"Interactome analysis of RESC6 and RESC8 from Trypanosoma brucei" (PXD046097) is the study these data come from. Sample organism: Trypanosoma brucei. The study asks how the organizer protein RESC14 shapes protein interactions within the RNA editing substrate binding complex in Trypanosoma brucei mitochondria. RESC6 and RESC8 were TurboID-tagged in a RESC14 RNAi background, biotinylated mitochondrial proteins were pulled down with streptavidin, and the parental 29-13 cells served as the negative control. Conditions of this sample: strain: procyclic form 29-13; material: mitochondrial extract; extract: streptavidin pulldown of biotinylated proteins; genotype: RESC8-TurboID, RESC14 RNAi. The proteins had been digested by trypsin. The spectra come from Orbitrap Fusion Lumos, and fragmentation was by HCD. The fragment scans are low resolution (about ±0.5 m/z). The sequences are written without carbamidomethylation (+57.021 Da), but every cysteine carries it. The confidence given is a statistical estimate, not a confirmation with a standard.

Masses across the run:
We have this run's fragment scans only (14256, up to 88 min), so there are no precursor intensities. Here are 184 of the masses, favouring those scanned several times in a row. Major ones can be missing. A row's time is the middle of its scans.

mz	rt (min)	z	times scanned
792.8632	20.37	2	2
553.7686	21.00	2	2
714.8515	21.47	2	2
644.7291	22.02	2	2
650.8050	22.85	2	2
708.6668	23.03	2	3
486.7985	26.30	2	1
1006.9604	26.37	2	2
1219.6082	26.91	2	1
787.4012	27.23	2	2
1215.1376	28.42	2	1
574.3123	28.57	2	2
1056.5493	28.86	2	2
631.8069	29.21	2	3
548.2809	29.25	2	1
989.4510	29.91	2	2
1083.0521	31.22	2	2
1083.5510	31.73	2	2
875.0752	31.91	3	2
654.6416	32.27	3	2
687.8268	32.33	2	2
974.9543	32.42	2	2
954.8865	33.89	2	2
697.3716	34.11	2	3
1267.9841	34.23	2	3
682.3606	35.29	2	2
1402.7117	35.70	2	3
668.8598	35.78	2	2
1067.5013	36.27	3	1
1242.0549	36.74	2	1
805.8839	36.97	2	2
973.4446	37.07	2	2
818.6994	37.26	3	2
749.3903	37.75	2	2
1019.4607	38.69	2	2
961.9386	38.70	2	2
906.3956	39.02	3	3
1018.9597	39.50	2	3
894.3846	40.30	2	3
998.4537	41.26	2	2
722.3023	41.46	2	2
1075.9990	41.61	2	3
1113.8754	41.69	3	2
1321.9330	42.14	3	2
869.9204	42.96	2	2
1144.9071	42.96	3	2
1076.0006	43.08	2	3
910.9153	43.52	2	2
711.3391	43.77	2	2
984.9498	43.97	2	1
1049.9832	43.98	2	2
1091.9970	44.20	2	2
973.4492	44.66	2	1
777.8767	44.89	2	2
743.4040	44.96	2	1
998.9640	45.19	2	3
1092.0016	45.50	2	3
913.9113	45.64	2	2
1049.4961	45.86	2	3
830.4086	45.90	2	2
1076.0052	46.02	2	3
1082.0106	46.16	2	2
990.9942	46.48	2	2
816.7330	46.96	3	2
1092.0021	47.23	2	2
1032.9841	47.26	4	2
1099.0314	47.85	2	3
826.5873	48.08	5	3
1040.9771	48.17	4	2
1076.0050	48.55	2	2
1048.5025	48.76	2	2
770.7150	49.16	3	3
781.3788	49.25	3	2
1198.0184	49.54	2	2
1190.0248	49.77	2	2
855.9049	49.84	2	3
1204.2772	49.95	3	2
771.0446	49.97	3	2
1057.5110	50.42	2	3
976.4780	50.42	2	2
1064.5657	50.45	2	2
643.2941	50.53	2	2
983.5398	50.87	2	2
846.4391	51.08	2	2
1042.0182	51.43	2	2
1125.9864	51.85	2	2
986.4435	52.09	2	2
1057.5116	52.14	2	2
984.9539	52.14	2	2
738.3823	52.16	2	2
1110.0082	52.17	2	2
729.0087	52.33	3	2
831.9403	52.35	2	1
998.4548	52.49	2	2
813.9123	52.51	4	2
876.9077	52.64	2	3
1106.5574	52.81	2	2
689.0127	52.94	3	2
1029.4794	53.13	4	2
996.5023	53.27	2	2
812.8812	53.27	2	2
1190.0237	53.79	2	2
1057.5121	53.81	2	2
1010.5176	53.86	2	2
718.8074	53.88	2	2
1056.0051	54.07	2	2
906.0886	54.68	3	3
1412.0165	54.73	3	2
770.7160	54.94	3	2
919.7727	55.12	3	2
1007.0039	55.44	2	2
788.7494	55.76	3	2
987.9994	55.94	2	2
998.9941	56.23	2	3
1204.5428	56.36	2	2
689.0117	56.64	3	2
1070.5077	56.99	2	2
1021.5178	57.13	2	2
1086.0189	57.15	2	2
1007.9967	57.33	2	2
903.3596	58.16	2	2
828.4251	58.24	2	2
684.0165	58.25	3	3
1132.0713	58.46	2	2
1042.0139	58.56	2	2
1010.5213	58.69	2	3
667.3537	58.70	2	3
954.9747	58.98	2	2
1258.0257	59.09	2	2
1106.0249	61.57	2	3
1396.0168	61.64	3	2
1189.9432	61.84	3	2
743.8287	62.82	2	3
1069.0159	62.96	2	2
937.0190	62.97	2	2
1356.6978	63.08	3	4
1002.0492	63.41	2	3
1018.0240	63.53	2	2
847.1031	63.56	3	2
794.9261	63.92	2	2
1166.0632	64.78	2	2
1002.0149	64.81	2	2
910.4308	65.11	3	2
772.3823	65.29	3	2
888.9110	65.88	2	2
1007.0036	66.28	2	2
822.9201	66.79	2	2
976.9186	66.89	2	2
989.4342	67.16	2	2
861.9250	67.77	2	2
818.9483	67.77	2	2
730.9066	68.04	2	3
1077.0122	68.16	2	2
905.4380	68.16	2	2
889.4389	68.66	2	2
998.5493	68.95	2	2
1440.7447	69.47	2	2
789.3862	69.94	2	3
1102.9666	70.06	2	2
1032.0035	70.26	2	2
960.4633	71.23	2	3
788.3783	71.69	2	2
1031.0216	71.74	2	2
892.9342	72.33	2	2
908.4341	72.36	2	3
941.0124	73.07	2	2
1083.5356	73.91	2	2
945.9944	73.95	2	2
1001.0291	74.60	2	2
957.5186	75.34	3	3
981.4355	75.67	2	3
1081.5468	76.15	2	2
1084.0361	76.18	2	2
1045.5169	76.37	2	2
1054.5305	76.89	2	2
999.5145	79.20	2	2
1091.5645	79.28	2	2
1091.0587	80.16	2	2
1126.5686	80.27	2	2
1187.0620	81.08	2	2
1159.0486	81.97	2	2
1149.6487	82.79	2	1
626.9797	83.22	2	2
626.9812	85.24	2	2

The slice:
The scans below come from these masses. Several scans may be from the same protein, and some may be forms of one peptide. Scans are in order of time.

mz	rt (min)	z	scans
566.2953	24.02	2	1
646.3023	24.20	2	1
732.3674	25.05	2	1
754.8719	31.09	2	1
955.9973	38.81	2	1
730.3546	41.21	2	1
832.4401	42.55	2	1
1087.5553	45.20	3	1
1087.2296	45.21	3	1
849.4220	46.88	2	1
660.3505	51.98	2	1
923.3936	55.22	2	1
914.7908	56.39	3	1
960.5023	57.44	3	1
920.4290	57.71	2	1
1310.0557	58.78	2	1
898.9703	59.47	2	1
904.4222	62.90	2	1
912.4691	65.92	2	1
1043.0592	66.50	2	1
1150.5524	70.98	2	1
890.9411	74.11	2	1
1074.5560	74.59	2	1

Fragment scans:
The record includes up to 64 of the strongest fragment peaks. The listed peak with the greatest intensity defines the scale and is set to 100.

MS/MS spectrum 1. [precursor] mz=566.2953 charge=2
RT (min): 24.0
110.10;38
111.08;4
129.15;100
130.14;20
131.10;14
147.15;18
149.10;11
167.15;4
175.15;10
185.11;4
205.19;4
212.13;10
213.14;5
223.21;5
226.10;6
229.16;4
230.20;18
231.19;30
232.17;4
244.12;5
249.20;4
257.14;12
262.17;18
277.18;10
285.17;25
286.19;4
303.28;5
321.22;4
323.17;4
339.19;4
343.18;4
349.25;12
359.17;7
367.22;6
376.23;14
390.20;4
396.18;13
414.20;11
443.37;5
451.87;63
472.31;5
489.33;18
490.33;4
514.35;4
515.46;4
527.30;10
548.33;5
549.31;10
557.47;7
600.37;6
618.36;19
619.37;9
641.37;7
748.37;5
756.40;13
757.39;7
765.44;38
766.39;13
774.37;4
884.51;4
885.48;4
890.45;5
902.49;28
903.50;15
Annotation: 147.15 (y1 +K), 262.17 (y2 +D), 376.23 (y3 +N), 489.33 (y4 +L), 618.36 (y5 +E), 765.44 (y6 +F), 902.49 (y7 +H), 451.87 (y7^2+), 230.20 (b2 +TK), 367.22 (b3 +H), 514.35 (b4 +F), 756.40 (b6 +EL), 129.15 (y1-18), 244.12 (y2-18), 359.17 (y3-17), 472.31 (y4-17), 600.37 (y5-18), 748.37 (y6-17), 884.51 (y7-18), 212.13 (b2-18), 349.25 (b3-18), 339.19 (a3), 557.47 (parent-18^2+), 110.10 (immonium H), 490.33 (y4 13C), 619.37 (y5 13C), 757.39 (b6 13C), 766.39 (y6 13C), 903.50 (y7 13C)
Candidates, best first:
  TKHFELNDK	very strong, 99%
Protein: Large ribosomal subunit protein eL42 (RPL44, P17843)

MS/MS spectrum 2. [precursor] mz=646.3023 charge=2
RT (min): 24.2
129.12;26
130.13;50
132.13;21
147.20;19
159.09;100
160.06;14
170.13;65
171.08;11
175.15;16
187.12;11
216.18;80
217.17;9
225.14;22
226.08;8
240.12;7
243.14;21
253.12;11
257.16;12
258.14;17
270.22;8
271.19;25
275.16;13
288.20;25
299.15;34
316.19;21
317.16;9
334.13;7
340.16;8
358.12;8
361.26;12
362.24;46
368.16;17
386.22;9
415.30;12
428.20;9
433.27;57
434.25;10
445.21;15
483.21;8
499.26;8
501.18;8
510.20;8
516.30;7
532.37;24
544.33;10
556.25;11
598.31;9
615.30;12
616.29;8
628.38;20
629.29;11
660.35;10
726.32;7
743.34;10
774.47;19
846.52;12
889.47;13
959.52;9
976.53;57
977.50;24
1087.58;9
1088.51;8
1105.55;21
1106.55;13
Annotation: 147.20 (y1 +K), 275.16 (y2 +Q), 362.24 (y3 +S), 433.27 (y4 +A), 532.37 (y5 +V), 660.35 (y6 +Q), 774.47 (y7 +N), 889.47 (y8 +D), 976.53 (y9 +S), 1105.55 (y10 +E), 316.19 (b2 +WE), 129.12 (y1-18), 130.13 (y1-17), 257.16 (y2-18), 415.30 (y4-18), 959.52 (y9-17), 1087.58 (y10-18), 501.18 (b4-17), 615.30 (b5-17), 743.34 (b6-17), 288.20 (a2), 434.25 (y4 13C), 977.50 (y9 13C), 1106.55 (y10 13C)
Candidates, best first:
  WESDNQVASQK	very strong, 99%
Protein: Uncharacterized protein (Tb07.26A24.630, Q57X78)

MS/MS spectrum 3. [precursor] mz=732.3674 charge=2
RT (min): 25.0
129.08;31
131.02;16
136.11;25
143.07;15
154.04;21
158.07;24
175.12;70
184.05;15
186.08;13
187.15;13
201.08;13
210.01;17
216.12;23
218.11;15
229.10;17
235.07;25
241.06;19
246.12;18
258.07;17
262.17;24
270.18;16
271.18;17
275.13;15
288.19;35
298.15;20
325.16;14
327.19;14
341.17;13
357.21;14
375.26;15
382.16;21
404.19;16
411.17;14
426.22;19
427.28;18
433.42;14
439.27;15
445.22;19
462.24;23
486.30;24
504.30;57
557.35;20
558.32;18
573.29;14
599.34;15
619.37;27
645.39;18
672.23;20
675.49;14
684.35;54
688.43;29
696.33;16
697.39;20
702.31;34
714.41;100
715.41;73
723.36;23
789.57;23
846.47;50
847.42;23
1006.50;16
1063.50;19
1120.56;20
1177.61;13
Annotation: no ion series assigned
Candidates, best first: not identified

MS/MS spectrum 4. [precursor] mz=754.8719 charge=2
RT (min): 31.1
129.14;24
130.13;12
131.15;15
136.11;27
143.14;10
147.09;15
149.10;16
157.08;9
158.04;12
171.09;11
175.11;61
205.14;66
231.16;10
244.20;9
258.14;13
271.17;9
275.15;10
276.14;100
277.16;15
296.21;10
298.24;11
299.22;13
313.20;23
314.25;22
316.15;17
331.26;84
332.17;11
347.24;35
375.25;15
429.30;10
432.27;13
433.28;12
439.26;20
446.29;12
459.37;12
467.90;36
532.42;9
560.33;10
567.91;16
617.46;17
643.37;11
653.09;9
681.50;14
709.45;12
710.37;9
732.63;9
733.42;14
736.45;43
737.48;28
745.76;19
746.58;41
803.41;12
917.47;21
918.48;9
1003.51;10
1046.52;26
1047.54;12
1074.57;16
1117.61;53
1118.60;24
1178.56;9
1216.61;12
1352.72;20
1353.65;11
Annotation: 175.11 (y1 +R), 331.26 (y2 +R), 467.90 (y7^2+), 532.42 (y8^2+ +E), 567.91 (y9^2+ +A), 617.46 (y10^2+ +V), 653.09 (y11^2+ +A), 681.50 (y12^2+ +G), 205.14 (b2 +FG), 276.14 (b3 +A), 375.25 (b4 +V), 1178.56 (b11), 157.08 (y1-18), 158.04 (y1-17), 313.20 (y2-18), 643.37 (y5-17), 803.41 (y6-17), 917.47 (y7-17), 1117.61 (y9-17), 1216.61 (y10-17), 258.14 (b3-18), 347.24 (a4), 429.30 (y3-17 or b5-17), 446.29 (y3 or b5), 1046.52 (b10-17 or y8-17), 745.76 (parent-18^2+), 918.48 (y7-17 13C), 1118.60 (y9-17 13C)
Candidates, best first:
  FGAVAENCTLDRR	very strong, 99%
Protein: phosphoenolpyruvate carboxykinase (ATP) (28H13.455, Q586V2)

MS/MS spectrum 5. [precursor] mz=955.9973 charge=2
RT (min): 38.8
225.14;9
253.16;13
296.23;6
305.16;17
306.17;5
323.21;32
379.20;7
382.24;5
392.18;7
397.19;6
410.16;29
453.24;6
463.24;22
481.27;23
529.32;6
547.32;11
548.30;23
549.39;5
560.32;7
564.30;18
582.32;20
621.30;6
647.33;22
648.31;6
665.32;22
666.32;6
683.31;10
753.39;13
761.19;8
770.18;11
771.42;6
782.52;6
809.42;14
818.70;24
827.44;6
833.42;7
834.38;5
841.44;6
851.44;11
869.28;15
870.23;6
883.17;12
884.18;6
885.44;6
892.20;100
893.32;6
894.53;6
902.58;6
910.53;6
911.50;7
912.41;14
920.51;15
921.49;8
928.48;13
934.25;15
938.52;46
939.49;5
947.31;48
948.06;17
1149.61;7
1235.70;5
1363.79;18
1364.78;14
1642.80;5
Annotation: 547.32 (y4), 1149.61 (y10), 1363.79 (y12 +TL), 548.30 (b4), 833.42 (b7 +TLA), 920.51 (b8 +S), 1235.70 (b11 +TTL), 818.70 (b14^2+ +ERD), 883.17 (b15^2+ +E), 529.32 (y4-18), 253.16 (b2-17), 902.58 (b8-18), 621.30 (a5), 947.31 (parent-18^2+), 549.39 (b4 13C), 921.49 (b8 13C)
Candidates, best first:
  IRYDTLASTTLERDEK	very strong, 99%
Protein: Uncharacterized protein (Tb05.26K5.220, Q57ZW9)

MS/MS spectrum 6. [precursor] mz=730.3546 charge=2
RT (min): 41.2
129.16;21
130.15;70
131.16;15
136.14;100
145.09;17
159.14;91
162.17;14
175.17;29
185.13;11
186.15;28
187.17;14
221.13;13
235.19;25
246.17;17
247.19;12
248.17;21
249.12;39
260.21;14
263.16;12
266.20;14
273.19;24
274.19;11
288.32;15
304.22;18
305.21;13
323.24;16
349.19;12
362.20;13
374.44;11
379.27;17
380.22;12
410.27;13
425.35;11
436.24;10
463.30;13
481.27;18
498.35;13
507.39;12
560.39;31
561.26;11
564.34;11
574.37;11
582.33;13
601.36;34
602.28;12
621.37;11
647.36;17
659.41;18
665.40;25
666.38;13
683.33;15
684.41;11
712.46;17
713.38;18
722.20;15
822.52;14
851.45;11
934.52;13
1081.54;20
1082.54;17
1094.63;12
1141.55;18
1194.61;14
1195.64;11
Annotation: 175.17 (y1 +R), 304.22 (y2 +E), 601.36 (y5 +APE), 934.52 (y8 +FAD), 1081.54 (y9 +F), 1194.61 (y10 +I), 266.20 (b2 +QH), 379.27 (b3 +I), 248.17 (b2-18), 249.12 (b2-17), 362.20 (b3-17), 498.35 (a4), 602.28 (y5 13C), 1082.54 (y9 13C), 1195.64 (y10 13C)
Candidates, best first:
  QHIFFADAPEER	very strong, 99%
Protein: Probable eukaryotic initiation factor 4A (Tb11.01.0610, Q384E1)

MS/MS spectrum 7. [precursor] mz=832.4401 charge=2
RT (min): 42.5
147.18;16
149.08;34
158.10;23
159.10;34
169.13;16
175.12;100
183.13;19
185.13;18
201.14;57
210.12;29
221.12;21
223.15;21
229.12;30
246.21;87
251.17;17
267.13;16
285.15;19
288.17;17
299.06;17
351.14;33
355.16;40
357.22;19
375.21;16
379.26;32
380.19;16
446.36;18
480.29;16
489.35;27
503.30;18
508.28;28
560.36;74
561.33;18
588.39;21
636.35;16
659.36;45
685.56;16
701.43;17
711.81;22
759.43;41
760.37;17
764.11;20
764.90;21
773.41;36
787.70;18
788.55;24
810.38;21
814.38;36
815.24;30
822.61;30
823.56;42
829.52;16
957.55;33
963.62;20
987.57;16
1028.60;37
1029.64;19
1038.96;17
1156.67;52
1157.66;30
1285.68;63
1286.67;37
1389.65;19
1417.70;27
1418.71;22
Annotation: 175.12 (y1 +R), 489.35 (y3 +QW), 588.39 (y4 +V), 701.43 (y5 +I), 829.52 (y6 +Q), 957.55 (y7 +Q), 1028.60 (y8 +A), 1156.67 (y9 +Q), 1285.68 (y10 +E), 711.81 (y11^2+ +H), 379.26 (b4), 508.28 (b5 +E), 636.35 (b6 +Q), 963.62 (b9 +AQQ), 158.10 (y1-17), 480.29 (a5), 823.56 (parent-18^2+), 159.10 (immonium W), 1029.64 (y8 13C), 1286.67 (y10 13C)
Candidates, best first:
  AGLHEQAQQIVQWR	very strong, 99%
Protein: Kinetoplast polyadenylation/uridylation factor 1 (10C8.390, Q587F7)

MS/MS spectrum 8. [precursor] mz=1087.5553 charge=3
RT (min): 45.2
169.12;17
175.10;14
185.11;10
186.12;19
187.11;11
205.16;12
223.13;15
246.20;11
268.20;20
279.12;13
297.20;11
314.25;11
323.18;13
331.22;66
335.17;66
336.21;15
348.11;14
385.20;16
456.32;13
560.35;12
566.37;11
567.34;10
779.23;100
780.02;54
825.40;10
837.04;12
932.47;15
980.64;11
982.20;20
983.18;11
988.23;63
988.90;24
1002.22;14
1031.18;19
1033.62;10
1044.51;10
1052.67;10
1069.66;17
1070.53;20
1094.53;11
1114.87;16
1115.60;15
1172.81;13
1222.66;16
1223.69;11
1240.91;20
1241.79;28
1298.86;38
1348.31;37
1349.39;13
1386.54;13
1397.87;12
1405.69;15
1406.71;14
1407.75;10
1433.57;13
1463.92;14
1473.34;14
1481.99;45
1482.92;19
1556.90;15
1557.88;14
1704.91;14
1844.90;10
Annotation: 175.10 (y1 +R), 335.17 (y2 +C), 1033.62 (y9), 779.23 (y14^2+), 837.04 (y15^2+ +D), 1172.81 (y21^2+), 1240.91 (y22^2+ +H), 1298.86 (y23^2+ +D), 1348.31 (y24^2+ +V), 1433.57 (y26^2+ +AV), 1481.99 (y27^2+ +P), 988.23 (y27^3+), 1031.18 (y28^3+ +K), 566.37 (b6), 1463.92 (b28^2+), 1114.87 (b21^2+ or y20^2+)
Candidates, best first:
  LGKPAVVDHDNITVEDPN[+0.9840]RVGLNAATLDCR	weak, 50%
  LGKPAVVDHDN[+0.9840]ITVEDPNRVGLNAATLDCR	very weak, 10%
  LGKPAVVDHDNITVEDPNRVGLN[+0.9840]AATLDCR	very weak, 10%
Localization is not certain.
Protein: Uncharacterized protein (Tb09.160.4750, Q38ET1), if the peptide is right

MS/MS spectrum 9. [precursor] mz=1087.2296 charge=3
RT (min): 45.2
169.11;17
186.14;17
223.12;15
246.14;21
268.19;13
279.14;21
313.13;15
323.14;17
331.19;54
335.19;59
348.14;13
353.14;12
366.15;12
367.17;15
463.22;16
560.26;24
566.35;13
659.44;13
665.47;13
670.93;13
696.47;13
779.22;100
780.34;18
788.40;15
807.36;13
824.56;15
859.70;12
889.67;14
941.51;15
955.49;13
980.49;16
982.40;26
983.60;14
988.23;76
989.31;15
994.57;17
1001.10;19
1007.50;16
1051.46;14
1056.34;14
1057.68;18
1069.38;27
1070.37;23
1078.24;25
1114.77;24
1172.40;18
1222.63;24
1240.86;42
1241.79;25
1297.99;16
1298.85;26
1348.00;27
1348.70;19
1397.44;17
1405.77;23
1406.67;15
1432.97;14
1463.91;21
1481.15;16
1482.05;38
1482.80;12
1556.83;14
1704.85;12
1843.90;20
Annotation: 335.19 (y2 +CR), 1556.83 (y14), 779.22 (y14^2+), 1001.10 (y18^2+), 1057.68 (y19^2+ +I), 1114.77 (y20^2+ +N), 1172.40 (y21^2+ +D), 1240.86 (y22^2+ +H), 1297.99 (y23^2+ +D), 1348.00 (y24^2+ +V), 1432.97 (y26^2+ +AV), 955.49 (y26^3+), 1481.15 (y27^2+ +P), 988.23 (y27^3+), 566.35 (b6), 665.47 (b7 +V), 1298.85 (b25^2+), 1405.77 (b27^2+ +TL), 788.40 (y7-18), 941.51 (y17-18^2+), 1397.44 (y25^2+ or b27-17^2+)
Candidates, best first:
  LGKPAVVDHDNITVEDPNRVGLNAATLDCR	strong, 90%
Protein: Uncharacterized protein (Tb09.160.4750, Q38ET1)

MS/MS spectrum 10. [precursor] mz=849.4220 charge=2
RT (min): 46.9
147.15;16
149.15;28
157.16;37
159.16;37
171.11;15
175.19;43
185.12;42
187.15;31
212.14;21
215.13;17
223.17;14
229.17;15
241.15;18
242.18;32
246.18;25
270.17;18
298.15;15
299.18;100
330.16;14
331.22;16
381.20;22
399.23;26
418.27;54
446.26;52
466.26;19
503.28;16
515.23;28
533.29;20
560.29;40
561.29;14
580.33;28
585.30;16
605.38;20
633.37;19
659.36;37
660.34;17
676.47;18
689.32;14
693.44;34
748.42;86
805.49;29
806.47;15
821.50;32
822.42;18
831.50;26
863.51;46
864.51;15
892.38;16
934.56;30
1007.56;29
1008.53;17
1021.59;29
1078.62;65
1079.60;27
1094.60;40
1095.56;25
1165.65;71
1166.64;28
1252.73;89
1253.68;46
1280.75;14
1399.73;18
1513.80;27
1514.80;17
Annotation: 147.15 (y1 +K), 246.18 (y2 +V), 446.26 (y4 +AE), 533.29 (y5 +S), 748.42 (y7 +SQ), 418.27 (y8^2+ +S), 503.28 (y10^2+ +VA), 229.17 (b2 +EV), 693.44 (b6), 863.51 (b8 +VA), 1165.65 (b11 +SSQ), 1252.73 (b12 +S), 864.51 (b8 13C), 1166.64 (b11 13C), 1253.68 (b12 13C)
Candidates, best first:
  EVVSDYVASSQSAEVK	strong, 95%
Protein: 3-hydroxy-3-methylglutaryl coenzyme A reductase (Tb06.26G9.610, Q587C0)

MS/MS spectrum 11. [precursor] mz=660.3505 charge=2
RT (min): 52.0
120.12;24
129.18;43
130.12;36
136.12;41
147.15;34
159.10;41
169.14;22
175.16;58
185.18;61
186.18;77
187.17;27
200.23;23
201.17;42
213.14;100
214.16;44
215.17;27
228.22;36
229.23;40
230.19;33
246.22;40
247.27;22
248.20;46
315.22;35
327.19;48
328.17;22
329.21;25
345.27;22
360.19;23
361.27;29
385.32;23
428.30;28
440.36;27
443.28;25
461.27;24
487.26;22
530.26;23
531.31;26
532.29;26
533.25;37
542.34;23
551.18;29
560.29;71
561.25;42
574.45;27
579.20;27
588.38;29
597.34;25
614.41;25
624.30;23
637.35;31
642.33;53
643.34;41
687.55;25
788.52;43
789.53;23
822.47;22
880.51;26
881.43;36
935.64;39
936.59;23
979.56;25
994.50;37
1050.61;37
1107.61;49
Annotation: 147.15 (y1 +K), 248.20 (y2 +T), 361.27 (y3 +I), 588.38 (y5 +NI), 687.55 (y6 +V), 788.52 (y7 +T), 935.64 (y8 +F), 1050.61 (y9 +D), 574.45 (y10^2+ +P), 385.32 (b4), 532.29 (b5 +F), 129.18 (y1-18), 120.12 (immonium F), 789.53 (y7 13C), 936.59 (y8 13C)
Candidates, best first:
  GDPDFTVNIITK	very strong, 99%
Protein: RNA uridylyltransferase (Tb11.02.5820, Q384M3)

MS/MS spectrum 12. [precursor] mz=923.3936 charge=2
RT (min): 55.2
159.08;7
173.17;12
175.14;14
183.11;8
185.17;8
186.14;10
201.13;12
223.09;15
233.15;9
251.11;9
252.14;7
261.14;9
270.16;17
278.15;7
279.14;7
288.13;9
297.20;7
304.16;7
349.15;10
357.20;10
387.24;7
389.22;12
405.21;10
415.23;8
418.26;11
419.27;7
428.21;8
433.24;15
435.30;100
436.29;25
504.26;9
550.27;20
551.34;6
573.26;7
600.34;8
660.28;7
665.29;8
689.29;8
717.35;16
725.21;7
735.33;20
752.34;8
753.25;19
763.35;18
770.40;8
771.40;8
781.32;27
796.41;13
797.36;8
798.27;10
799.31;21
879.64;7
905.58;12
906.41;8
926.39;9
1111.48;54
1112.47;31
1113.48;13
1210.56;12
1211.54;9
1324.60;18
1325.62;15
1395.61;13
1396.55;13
Annotation: 175.14 (y1 +R), 435.30 (y3 +PY), 550.27 (y4 +D), 665.29 (y5 +D), 796.41 (y6 +M), 1111.48 (y8 +WE), 1210.56 (y9 +V), 1324.60 (y10 +N), 1395.61 (y11 +A), 201.13 (b2 +EA), 288.13 (b3 +S), 735.33 (b7), 418.26 (y3-17), 183.11 (b2-18), 270.16 (b3-18), 433.24 (b4-18), 504.26 (b5-18), 717.35 (b7-18), 173.17 (a2), 159.08 (immonium W), 436.29 (y3 13C), 551.34 (y4 13C), 797.36 (y6 13C), 1112.47 (y8 13C), 1211.54 (y9 13C), 1325.62 (y10 13C), 1396.55 (y11 13C)
Candidates, best first:
  EASYANVWEMDDPYR	very strong, 99%
Protein: Uncharacterized protein (Tb09.211.2430, Q38DR3)

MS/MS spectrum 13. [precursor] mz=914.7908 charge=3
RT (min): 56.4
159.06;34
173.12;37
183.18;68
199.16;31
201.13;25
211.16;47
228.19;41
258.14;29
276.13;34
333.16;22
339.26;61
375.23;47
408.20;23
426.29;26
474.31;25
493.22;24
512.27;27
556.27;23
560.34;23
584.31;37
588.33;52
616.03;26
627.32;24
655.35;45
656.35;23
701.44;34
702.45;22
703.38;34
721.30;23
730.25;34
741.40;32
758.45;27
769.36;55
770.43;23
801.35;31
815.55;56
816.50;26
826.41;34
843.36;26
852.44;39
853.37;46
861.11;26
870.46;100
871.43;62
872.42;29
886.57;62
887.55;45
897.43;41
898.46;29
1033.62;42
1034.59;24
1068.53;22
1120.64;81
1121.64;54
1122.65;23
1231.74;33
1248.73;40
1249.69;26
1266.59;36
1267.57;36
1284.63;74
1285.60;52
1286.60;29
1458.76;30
Annotation: 276.13 (y2 +EK), 375.23 (y3 +V), 474.31 (y4 +V), 588.33 (y5 +N), 701.44 (y6 +I), 815.55 (y7 +N), 408.20 (y7^2+), 886.57 (y8 +A), 1033.62 (y9 +F), 1120.64 (y10 +S), 1248.73 (y11 +Q), 1458.76 (y13 +PL), 730.25 (y13^2+), 201.13 (b2 +SI), 584.31 (b5 +MDH), 655.35 (b6 +A), 769.36 (b7 +N), 870.46 (b8 +T), 1068.53 (b10 +PT), 1284.63 (b12 +SE), 258.14 (y2-18), 183.18 (b2-18), 852.44 (b8-18), 853.37 (b8-17), 173.12 (a2), 556.27 (a5), 627.32 (a6), 656.35 (b6 13C), 770.43 (b7 13C), 816.50 (y7 13C), 871.43 (b8 13C), 887.55 (y8 13C), 1034.59 (y9 13C), 1121.64 (y10 13C), 1249.69 (y11 13C), 1285.60 (b12 13C)
Candidates, best first:
  SIMDHANTPTSEPLQSFANINVVEK	very strong, 99%
Protein: Pentacotripeptide-repeat region of PRORP domain-containing protein (Tb03.5L5.360, Q580V1)

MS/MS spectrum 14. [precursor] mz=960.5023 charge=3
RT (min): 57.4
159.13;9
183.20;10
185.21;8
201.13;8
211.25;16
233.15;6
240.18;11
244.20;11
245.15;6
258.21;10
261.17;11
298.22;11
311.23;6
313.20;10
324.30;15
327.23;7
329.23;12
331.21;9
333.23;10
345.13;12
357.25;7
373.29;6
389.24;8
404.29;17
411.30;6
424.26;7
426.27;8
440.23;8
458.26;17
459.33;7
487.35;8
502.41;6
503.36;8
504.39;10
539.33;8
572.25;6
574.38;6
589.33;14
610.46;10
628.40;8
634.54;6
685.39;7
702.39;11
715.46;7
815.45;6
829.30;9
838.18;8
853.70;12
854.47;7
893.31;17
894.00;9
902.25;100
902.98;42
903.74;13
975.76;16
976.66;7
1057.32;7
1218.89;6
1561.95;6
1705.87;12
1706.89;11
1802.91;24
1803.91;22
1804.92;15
Annotation: 261.17 (y2 +NK), 502.41 (y4 +QI), 503.36 (y13^3+), 1705.87 (y15 +PT), 853.70 (y15^2+), 1802.91 (y16 +P), 975.76 (y17^2+ +F), 1057.32 (y18^2+ +Y), 894.00 (y24^3+), 201.13 (b2 +IS), 258.21 (b3 +G), 539.33 (b10^2+), 244.20 (y2-17), 183.20 (b2-18), 240.18 (b3-18), 426.27 (b5-18), 329.23 (a4), 902.25 (y16^2+ or y7), 1706.89 (y15 13C), 1803.91 (y16 13C)
Candidates, best first:
  ISGVSPLLYFPPTTTSTTNREDQINK	strong, 90%
Protein: Uncharacterized protein (Tb05.26K5.220, Q57ZW9)

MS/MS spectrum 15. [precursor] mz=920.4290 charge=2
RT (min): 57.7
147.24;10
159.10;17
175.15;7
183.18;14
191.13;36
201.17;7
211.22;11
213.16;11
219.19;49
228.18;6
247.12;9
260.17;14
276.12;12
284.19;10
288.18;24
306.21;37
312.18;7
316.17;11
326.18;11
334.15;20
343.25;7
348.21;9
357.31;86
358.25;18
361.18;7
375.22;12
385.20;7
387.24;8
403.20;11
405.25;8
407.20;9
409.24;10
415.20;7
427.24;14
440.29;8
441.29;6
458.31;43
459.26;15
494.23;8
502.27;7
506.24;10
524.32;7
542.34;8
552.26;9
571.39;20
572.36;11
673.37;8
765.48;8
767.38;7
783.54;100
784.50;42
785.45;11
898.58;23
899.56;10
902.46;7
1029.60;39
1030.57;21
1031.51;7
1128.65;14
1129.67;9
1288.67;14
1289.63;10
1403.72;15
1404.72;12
Annotation: 147.24 (y1 +K), 260.17 (y2 +I), 357.31 (y3 +P), 458.31 (y4 +T), 571.39 (y5 +I), 783.54 (y7 +PD), 898.58 (y8 +D), 1029.60 (y9 +M), 1128.65 (y10 +V), 1288.67 (y11 +C), 1403.72 (y12 +D), 219.19 (b2 +FA), 306.21 (b3 +S), 552.26 (b5 +MD), 440.29 (y4-18), 765.48 (y7-18), 201.17 (b2-18), 288.18 (b3-18), 191.13 (a2), 409.24 (a4), 524.32 (a5), 358.25 (y3 13C), 459.26 (y4 13C), 784.50 (y7 13C), 899.56 (y8 13C), 1030.57 (y9 13C), 1129.67 (y10 13C), 1289.63 (y11 13C), 1404.72 (y12 13C)
Candidates, best first:
  FASMDCVMDPDITPIK	very strong, 99%
Protein: Uncharacterized protein (Tb07.26A24.630, Q57X78)

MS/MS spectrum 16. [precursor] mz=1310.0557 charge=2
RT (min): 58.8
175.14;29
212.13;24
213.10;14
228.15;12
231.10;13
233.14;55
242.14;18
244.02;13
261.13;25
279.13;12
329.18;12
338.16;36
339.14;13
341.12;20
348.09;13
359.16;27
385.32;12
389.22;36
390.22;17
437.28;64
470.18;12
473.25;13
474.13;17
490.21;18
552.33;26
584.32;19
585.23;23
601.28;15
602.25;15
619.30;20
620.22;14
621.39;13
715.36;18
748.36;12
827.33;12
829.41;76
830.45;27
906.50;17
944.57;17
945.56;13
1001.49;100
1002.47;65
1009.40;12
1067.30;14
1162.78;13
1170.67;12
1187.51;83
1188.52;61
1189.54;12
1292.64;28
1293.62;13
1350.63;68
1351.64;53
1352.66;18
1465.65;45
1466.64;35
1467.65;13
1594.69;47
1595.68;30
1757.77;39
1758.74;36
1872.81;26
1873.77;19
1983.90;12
Annotation: 175.14 (y1 +R), 338.16 (y2 +Y), 437.28 (y3 +V), 552.33 (y4 +D), 715.36 (y5 +Y), 829.41 (y6 +N), 944.57 (y7 +D), 1001.49 (y8 +G), 1187.51 (y9 +W), 1350.63 (y10 +Y), 1465.65 (y11 +D), 1594.69 (y12 +E), 1757.77 (y13 +Y), 1872.81 (y14 +D), 261.13 (b2 +FL), 389.22 (b3 +Q), 490.21 (b4 +T), 619.30 (b5 +E), 1983.90 (y15-17), 473.25 (b4-17), 601.28 (b5-18), 602.25 (b5-17), 233.14 (a2), 830.45 (y6 13C), 945.56 (y7 13C), 1002.47 (y8 13C), 1188.52 (y9 13C), 1351.64 (y10 13C), 1466.64 (y11 13C), 1595.68 (y12 13C), 1758.74 (y13 13C), 1873.77 (y14 13C)
Candidates, best first:
  FLQTEQDYEDYWGDNYDVYR	very strong, 99%
Protein: Uncharacterized protein (Tb09.211.2430, Q38DR3)

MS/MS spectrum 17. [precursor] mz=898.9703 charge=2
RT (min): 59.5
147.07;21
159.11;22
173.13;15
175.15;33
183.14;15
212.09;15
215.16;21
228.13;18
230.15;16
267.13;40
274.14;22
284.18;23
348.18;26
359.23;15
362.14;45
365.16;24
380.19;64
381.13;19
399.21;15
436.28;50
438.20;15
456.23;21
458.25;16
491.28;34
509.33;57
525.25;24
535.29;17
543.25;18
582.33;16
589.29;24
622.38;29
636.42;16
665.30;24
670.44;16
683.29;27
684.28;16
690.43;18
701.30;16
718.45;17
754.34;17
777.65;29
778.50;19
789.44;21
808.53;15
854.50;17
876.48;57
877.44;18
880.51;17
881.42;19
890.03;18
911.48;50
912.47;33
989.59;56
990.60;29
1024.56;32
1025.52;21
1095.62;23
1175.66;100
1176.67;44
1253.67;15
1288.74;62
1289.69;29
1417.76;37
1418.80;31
Annotation: 175.15 (y1 +R), 589.29 (y5), 718.45 (y6 +E), 789.44 (y7 +A), 876.48 (y8 +S), 989.59 (y9 +L), 1175.66 (y10 +W), 1288.74 (y11 +L), 1417.76 (y12 +E), 380.19 (b3 +EIH), 509.33 (b4 +E), 622.38 (b5 +L), 808.53 (b6 +W), 399.21 (y3-18), 362.14 (b3-18), 491.28 (b4-18), 215.16 (a2), 890.03 (parent-18^2+), 159.11 (immonium W), 381.13 (b3 13C), 877.44 (y8 13C), 990.60 (y9 13C), 1176.67 (y10 13C), 1289.69 (y11 13C), 1418.80 (y12 13C)
Candidates, best first:
  EIHELWLSAETALER	very strong, 99%
Protein: Uncharacterized protein (Tb11.01.3300, Q383D1)

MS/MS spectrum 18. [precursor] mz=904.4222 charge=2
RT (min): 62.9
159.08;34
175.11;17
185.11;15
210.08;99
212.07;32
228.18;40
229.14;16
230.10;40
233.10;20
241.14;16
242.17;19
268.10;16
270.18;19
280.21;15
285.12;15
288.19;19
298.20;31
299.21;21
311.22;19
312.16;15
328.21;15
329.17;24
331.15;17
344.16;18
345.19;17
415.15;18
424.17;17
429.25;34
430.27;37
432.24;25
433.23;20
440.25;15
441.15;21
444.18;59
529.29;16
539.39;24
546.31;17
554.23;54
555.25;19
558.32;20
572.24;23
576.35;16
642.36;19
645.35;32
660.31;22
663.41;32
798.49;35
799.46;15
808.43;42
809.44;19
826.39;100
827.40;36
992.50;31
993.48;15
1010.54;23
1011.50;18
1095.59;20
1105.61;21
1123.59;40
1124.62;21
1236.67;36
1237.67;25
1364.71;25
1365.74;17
Annotation: no ion series assigned
Candidates, best first: no confident match

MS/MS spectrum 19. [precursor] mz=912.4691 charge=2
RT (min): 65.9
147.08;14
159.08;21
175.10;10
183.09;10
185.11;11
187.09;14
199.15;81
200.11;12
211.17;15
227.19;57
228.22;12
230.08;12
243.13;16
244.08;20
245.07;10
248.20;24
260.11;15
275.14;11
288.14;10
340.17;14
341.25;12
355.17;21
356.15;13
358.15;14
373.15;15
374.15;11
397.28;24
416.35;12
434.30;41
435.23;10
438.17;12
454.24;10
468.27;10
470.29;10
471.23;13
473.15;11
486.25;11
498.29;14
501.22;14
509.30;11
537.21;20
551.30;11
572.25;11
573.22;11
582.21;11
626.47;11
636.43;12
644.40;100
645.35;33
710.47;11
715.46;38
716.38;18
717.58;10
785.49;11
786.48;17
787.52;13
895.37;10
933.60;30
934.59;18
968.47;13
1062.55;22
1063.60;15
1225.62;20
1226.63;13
Annotation: 147.08 (y1 +K), 248.20 (y2 +T), 434.30 (y3 +W), 644.40 (y5 +PL), 715.46 (y6 +A), 786.48 (y7 +A), 933.60 (y8 +F), 1062.55 (y9 +E), 1225.62 (y10 +Y), 227.19 (b2 +LL), 471.23 (b4 +ED), 582.21 (b5-17), 199.15 (a2), 159.08 (immonium W), 435.23 (y3 13C), 645.35 (y5 13C), 716.38 (y6 13C), 934.59 (y8 13C), 1063.60 (y9 13C), 1226.63 (y10 13C)
Candidates, best first:
  LLEDQYEFAAPLWTK	very strong, 99%
Protein: Uncharacterized protein (Tb08.28L1.320, Q57YY3)

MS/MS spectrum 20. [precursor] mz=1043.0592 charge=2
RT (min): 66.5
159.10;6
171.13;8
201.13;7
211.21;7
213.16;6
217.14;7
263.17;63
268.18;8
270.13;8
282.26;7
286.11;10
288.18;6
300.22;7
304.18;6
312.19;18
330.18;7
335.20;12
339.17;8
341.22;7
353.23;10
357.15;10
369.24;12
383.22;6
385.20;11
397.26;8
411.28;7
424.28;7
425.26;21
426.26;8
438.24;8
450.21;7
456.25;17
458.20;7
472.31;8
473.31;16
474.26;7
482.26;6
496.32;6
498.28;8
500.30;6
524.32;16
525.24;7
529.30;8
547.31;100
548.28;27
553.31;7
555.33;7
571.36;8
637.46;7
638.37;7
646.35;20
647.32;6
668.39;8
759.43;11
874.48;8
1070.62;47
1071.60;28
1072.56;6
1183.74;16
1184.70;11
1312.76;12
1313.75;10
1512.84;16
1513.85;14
Annotation: 571.36 (y4), 1070.62 (y9), 282.26 (b3 +ALP), 339.17 (b4 +G), 438.24 (b5 +V), 456.25 (y3-18), 553.31 (y4-18), 1312.76 (b12-18), 638.37 (a7), 159.10 (immonium W), 1071.60 (y9 13C), 1313.75 (b12-18 13C)
Candidates, best first:
  ALPGVEVFW[+15.9949]DSILAPLWR	very weak, 30%
  TPSAISTTAIGGKWSETHLK	very weak, 25%
Another sequence also explains some of the peaks.
Protein: Uncharacterized protein (Tb04.1D20.450, Q57Y13), if the peptide is right

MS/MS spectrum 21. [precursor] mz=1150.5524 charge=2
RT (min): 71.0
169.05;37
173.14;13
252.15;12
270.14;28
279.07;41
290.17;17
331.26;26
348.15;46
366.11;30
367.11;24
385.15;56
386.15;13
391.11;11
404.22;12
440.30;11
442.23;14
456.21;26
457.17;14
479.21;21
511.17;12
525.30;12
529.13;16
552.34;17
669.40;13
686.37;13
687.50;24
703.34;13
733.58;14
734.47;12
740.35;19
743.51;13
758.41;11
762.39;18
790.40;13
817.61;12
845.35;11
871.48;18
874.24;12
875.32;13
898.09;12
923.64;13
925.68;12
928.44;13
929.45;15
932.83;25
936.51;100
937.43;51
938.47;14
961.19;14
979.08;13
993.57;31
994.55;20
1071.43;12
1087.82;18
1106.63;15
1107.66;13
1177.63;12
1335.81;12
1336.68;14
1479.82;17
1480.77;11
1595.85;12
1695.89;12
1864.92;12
Annotation: no ion series assigned
Candidates, best first: none found

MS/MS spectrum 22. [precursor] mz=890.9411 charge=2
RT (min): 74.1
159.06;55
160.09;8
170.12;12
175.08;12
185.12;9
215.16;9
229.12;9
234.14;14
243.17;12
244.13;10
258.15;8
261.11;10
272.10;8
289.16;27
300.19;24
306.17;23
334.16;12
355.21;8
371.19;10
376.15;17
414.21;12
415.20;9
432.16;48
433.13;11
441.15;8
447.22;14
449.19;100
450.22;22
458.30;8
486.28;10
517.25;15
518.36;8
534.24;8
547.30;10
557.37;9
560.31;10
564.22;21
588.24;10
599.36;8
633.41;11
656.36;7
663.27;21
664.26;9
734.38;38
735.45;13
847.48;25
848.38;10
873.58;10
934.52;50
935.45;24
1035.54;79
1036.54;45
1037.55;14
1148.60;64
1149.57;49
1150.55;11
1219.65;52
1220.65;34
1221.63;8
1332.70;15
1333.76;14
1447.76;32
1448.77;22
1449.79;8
Annotation: 175.08 (y1 +R), 289.16 (y3 +GG), 564.22 (y5 +DC), 663.27 (y6 +V), 734.38 (y7 +A), 934.52 (y9 +SL), 1035.54 (y10 +T), 1148.60 (y11 +L), 1219.65 (y12 +A), 1447.76 (y14 +DL), 334.16 (b2 +WF), 633.41 (b5 +DLA), 215.16 (y2-17), 272.10 (y3-17), 547.30 (y5-17), 306.17 (a2), 534.24 (a4), 449.19 (y4 or b3), 847.48 (b7 or y8), 1332.70 (y13 or b12), 664.26 (y6 13C), 735.45 (y7 13C), 935.45 (y9 13C), 1036.54 (y10 13C), 1149.57 (y11 13C), 1220.65 (y12 13C), 1448.77 (y14 13C)
Candidates, best first:
  WFDLALTSLAVDCGGR	very strong, 99%
Protein: Pentacotripeptide-repeat region of PRORP domain-containing protein (Tb03.5L5.360, Q580V1)

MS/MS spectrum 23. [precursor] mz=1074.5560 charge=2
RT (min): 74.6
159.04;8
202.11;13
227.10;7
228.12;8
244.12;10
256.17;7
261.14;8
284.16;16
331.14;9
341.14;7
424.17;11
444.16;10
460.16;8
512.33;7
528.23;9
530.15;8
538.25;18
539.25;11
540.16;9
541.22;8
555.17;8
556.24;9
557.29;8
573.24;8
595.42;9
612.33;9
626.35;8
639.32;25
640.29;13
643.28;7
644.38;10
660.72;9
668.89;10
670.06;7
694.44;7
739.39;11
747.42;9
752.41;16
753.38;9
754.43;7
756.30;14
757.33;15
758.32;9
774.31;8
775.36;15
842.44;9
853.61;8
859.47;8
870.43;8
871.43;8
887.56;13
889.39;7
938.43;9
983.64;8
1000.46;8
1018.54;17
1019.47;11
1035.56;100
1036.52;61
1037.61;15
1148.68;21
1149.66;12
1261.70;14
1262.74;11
Annotation: no ion series assigned
Candidates, best first: none found

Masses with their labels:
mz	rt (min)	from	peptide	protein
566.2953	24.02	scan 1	TKHFELNDK	RPL44
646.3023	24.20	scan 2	WESDNQVASQK	Tb07.26A24.630
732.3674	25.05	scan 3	unassigned	-
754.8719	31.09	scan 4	FGAVAENCTLDRR	28H13.455
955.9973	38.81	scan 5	IRYDTLASTTLERDEK	Tb05.26K5.220
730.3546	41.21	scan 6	QHIFFADAPEER	Probable eukaryotic initiation factor 4A (Q384E1)
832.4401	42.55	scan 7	AGLHEQAQQIVQWR	10C8.390
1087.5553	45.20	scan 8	LGKPAVVDHDNITVEDPN[+0.9840]RVGLNAATLDCR (uncertain)	Uncharacterized protein (Q38ET1), if the peptide is right
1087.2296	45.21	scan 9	LGKPAVVDHDNITVEDPNRVGLNAATLDCR	Uncharacterized protein (Q38ET1)
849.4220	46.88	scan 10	EVVSDYVASSQSAEVK	Tb06.26G9.610
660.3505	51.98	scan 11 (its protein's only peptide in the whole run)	GDPDFTVNIITK	RNA uridylyltransferase (Q384M3) (rests on one peptide)
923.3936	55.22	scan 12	EASYANVWEMDDPYR	Uncharacterized protein (Q38DR3)
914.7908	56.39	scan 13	SIMDHANTPTSEPLQSFANINVVEK	Tb03.5L5.360
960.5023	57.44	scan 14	ISGVSPLLYFPPTTTSTTNREDQINK	Tb05.26K5.220
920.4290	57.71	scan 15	FASMDCVMDPDITPIK	Tb07.26A24.630
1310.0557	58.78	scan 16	FLQTEQDYEDYWGDNYDVYR	Uncharacterized protein (Q38DR3)
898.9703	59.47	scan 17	EIHELWLSAETALER	Uncharacterized protein (Q383D1)
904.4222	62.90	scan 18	unassigned	-
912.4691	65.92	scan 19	LLEDQYEFAAPLWTK	Tb08.28L1.320
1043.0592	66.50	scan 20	ALPGVEVFW[+15.9949]DSILAPLWR (only a guess)	Tb04.1D20.450, if the peptide is right
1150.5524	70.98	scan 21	unassigned	-
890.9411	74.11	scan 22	WFDLALTSLAVDCGGR	Tb03.5L5.360
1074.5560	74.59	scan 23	unassigned	-

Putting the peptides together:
- Scans 2 and 15: 2 peptides of Uncharacterized protein (Tb07.26A24.630, Q57X78). These scans cover residues 38-48 and 65-80 of its 275 residues.
- Scans 5 and 14: 2 peptides of Uncharacterized protein (Tb05.26K5.220, Q57ZW9). These scans cover residues 17-42 and 193-208 of its 370 residues.
- Scans 12 and 16: 2 peptides of Uncharacterized protein (Tb09.211.2430, Q38DR3). These scans cover residues 370-404 of its 602 residues.
- Scans 13 and 22: 2 peptides of Pentacotripeptide-repeat region of PRORP domain-containing protein (Tb03.5L5.360, Q580V1). These scans cover residues 171-186 and 323-347 of its 581 residues.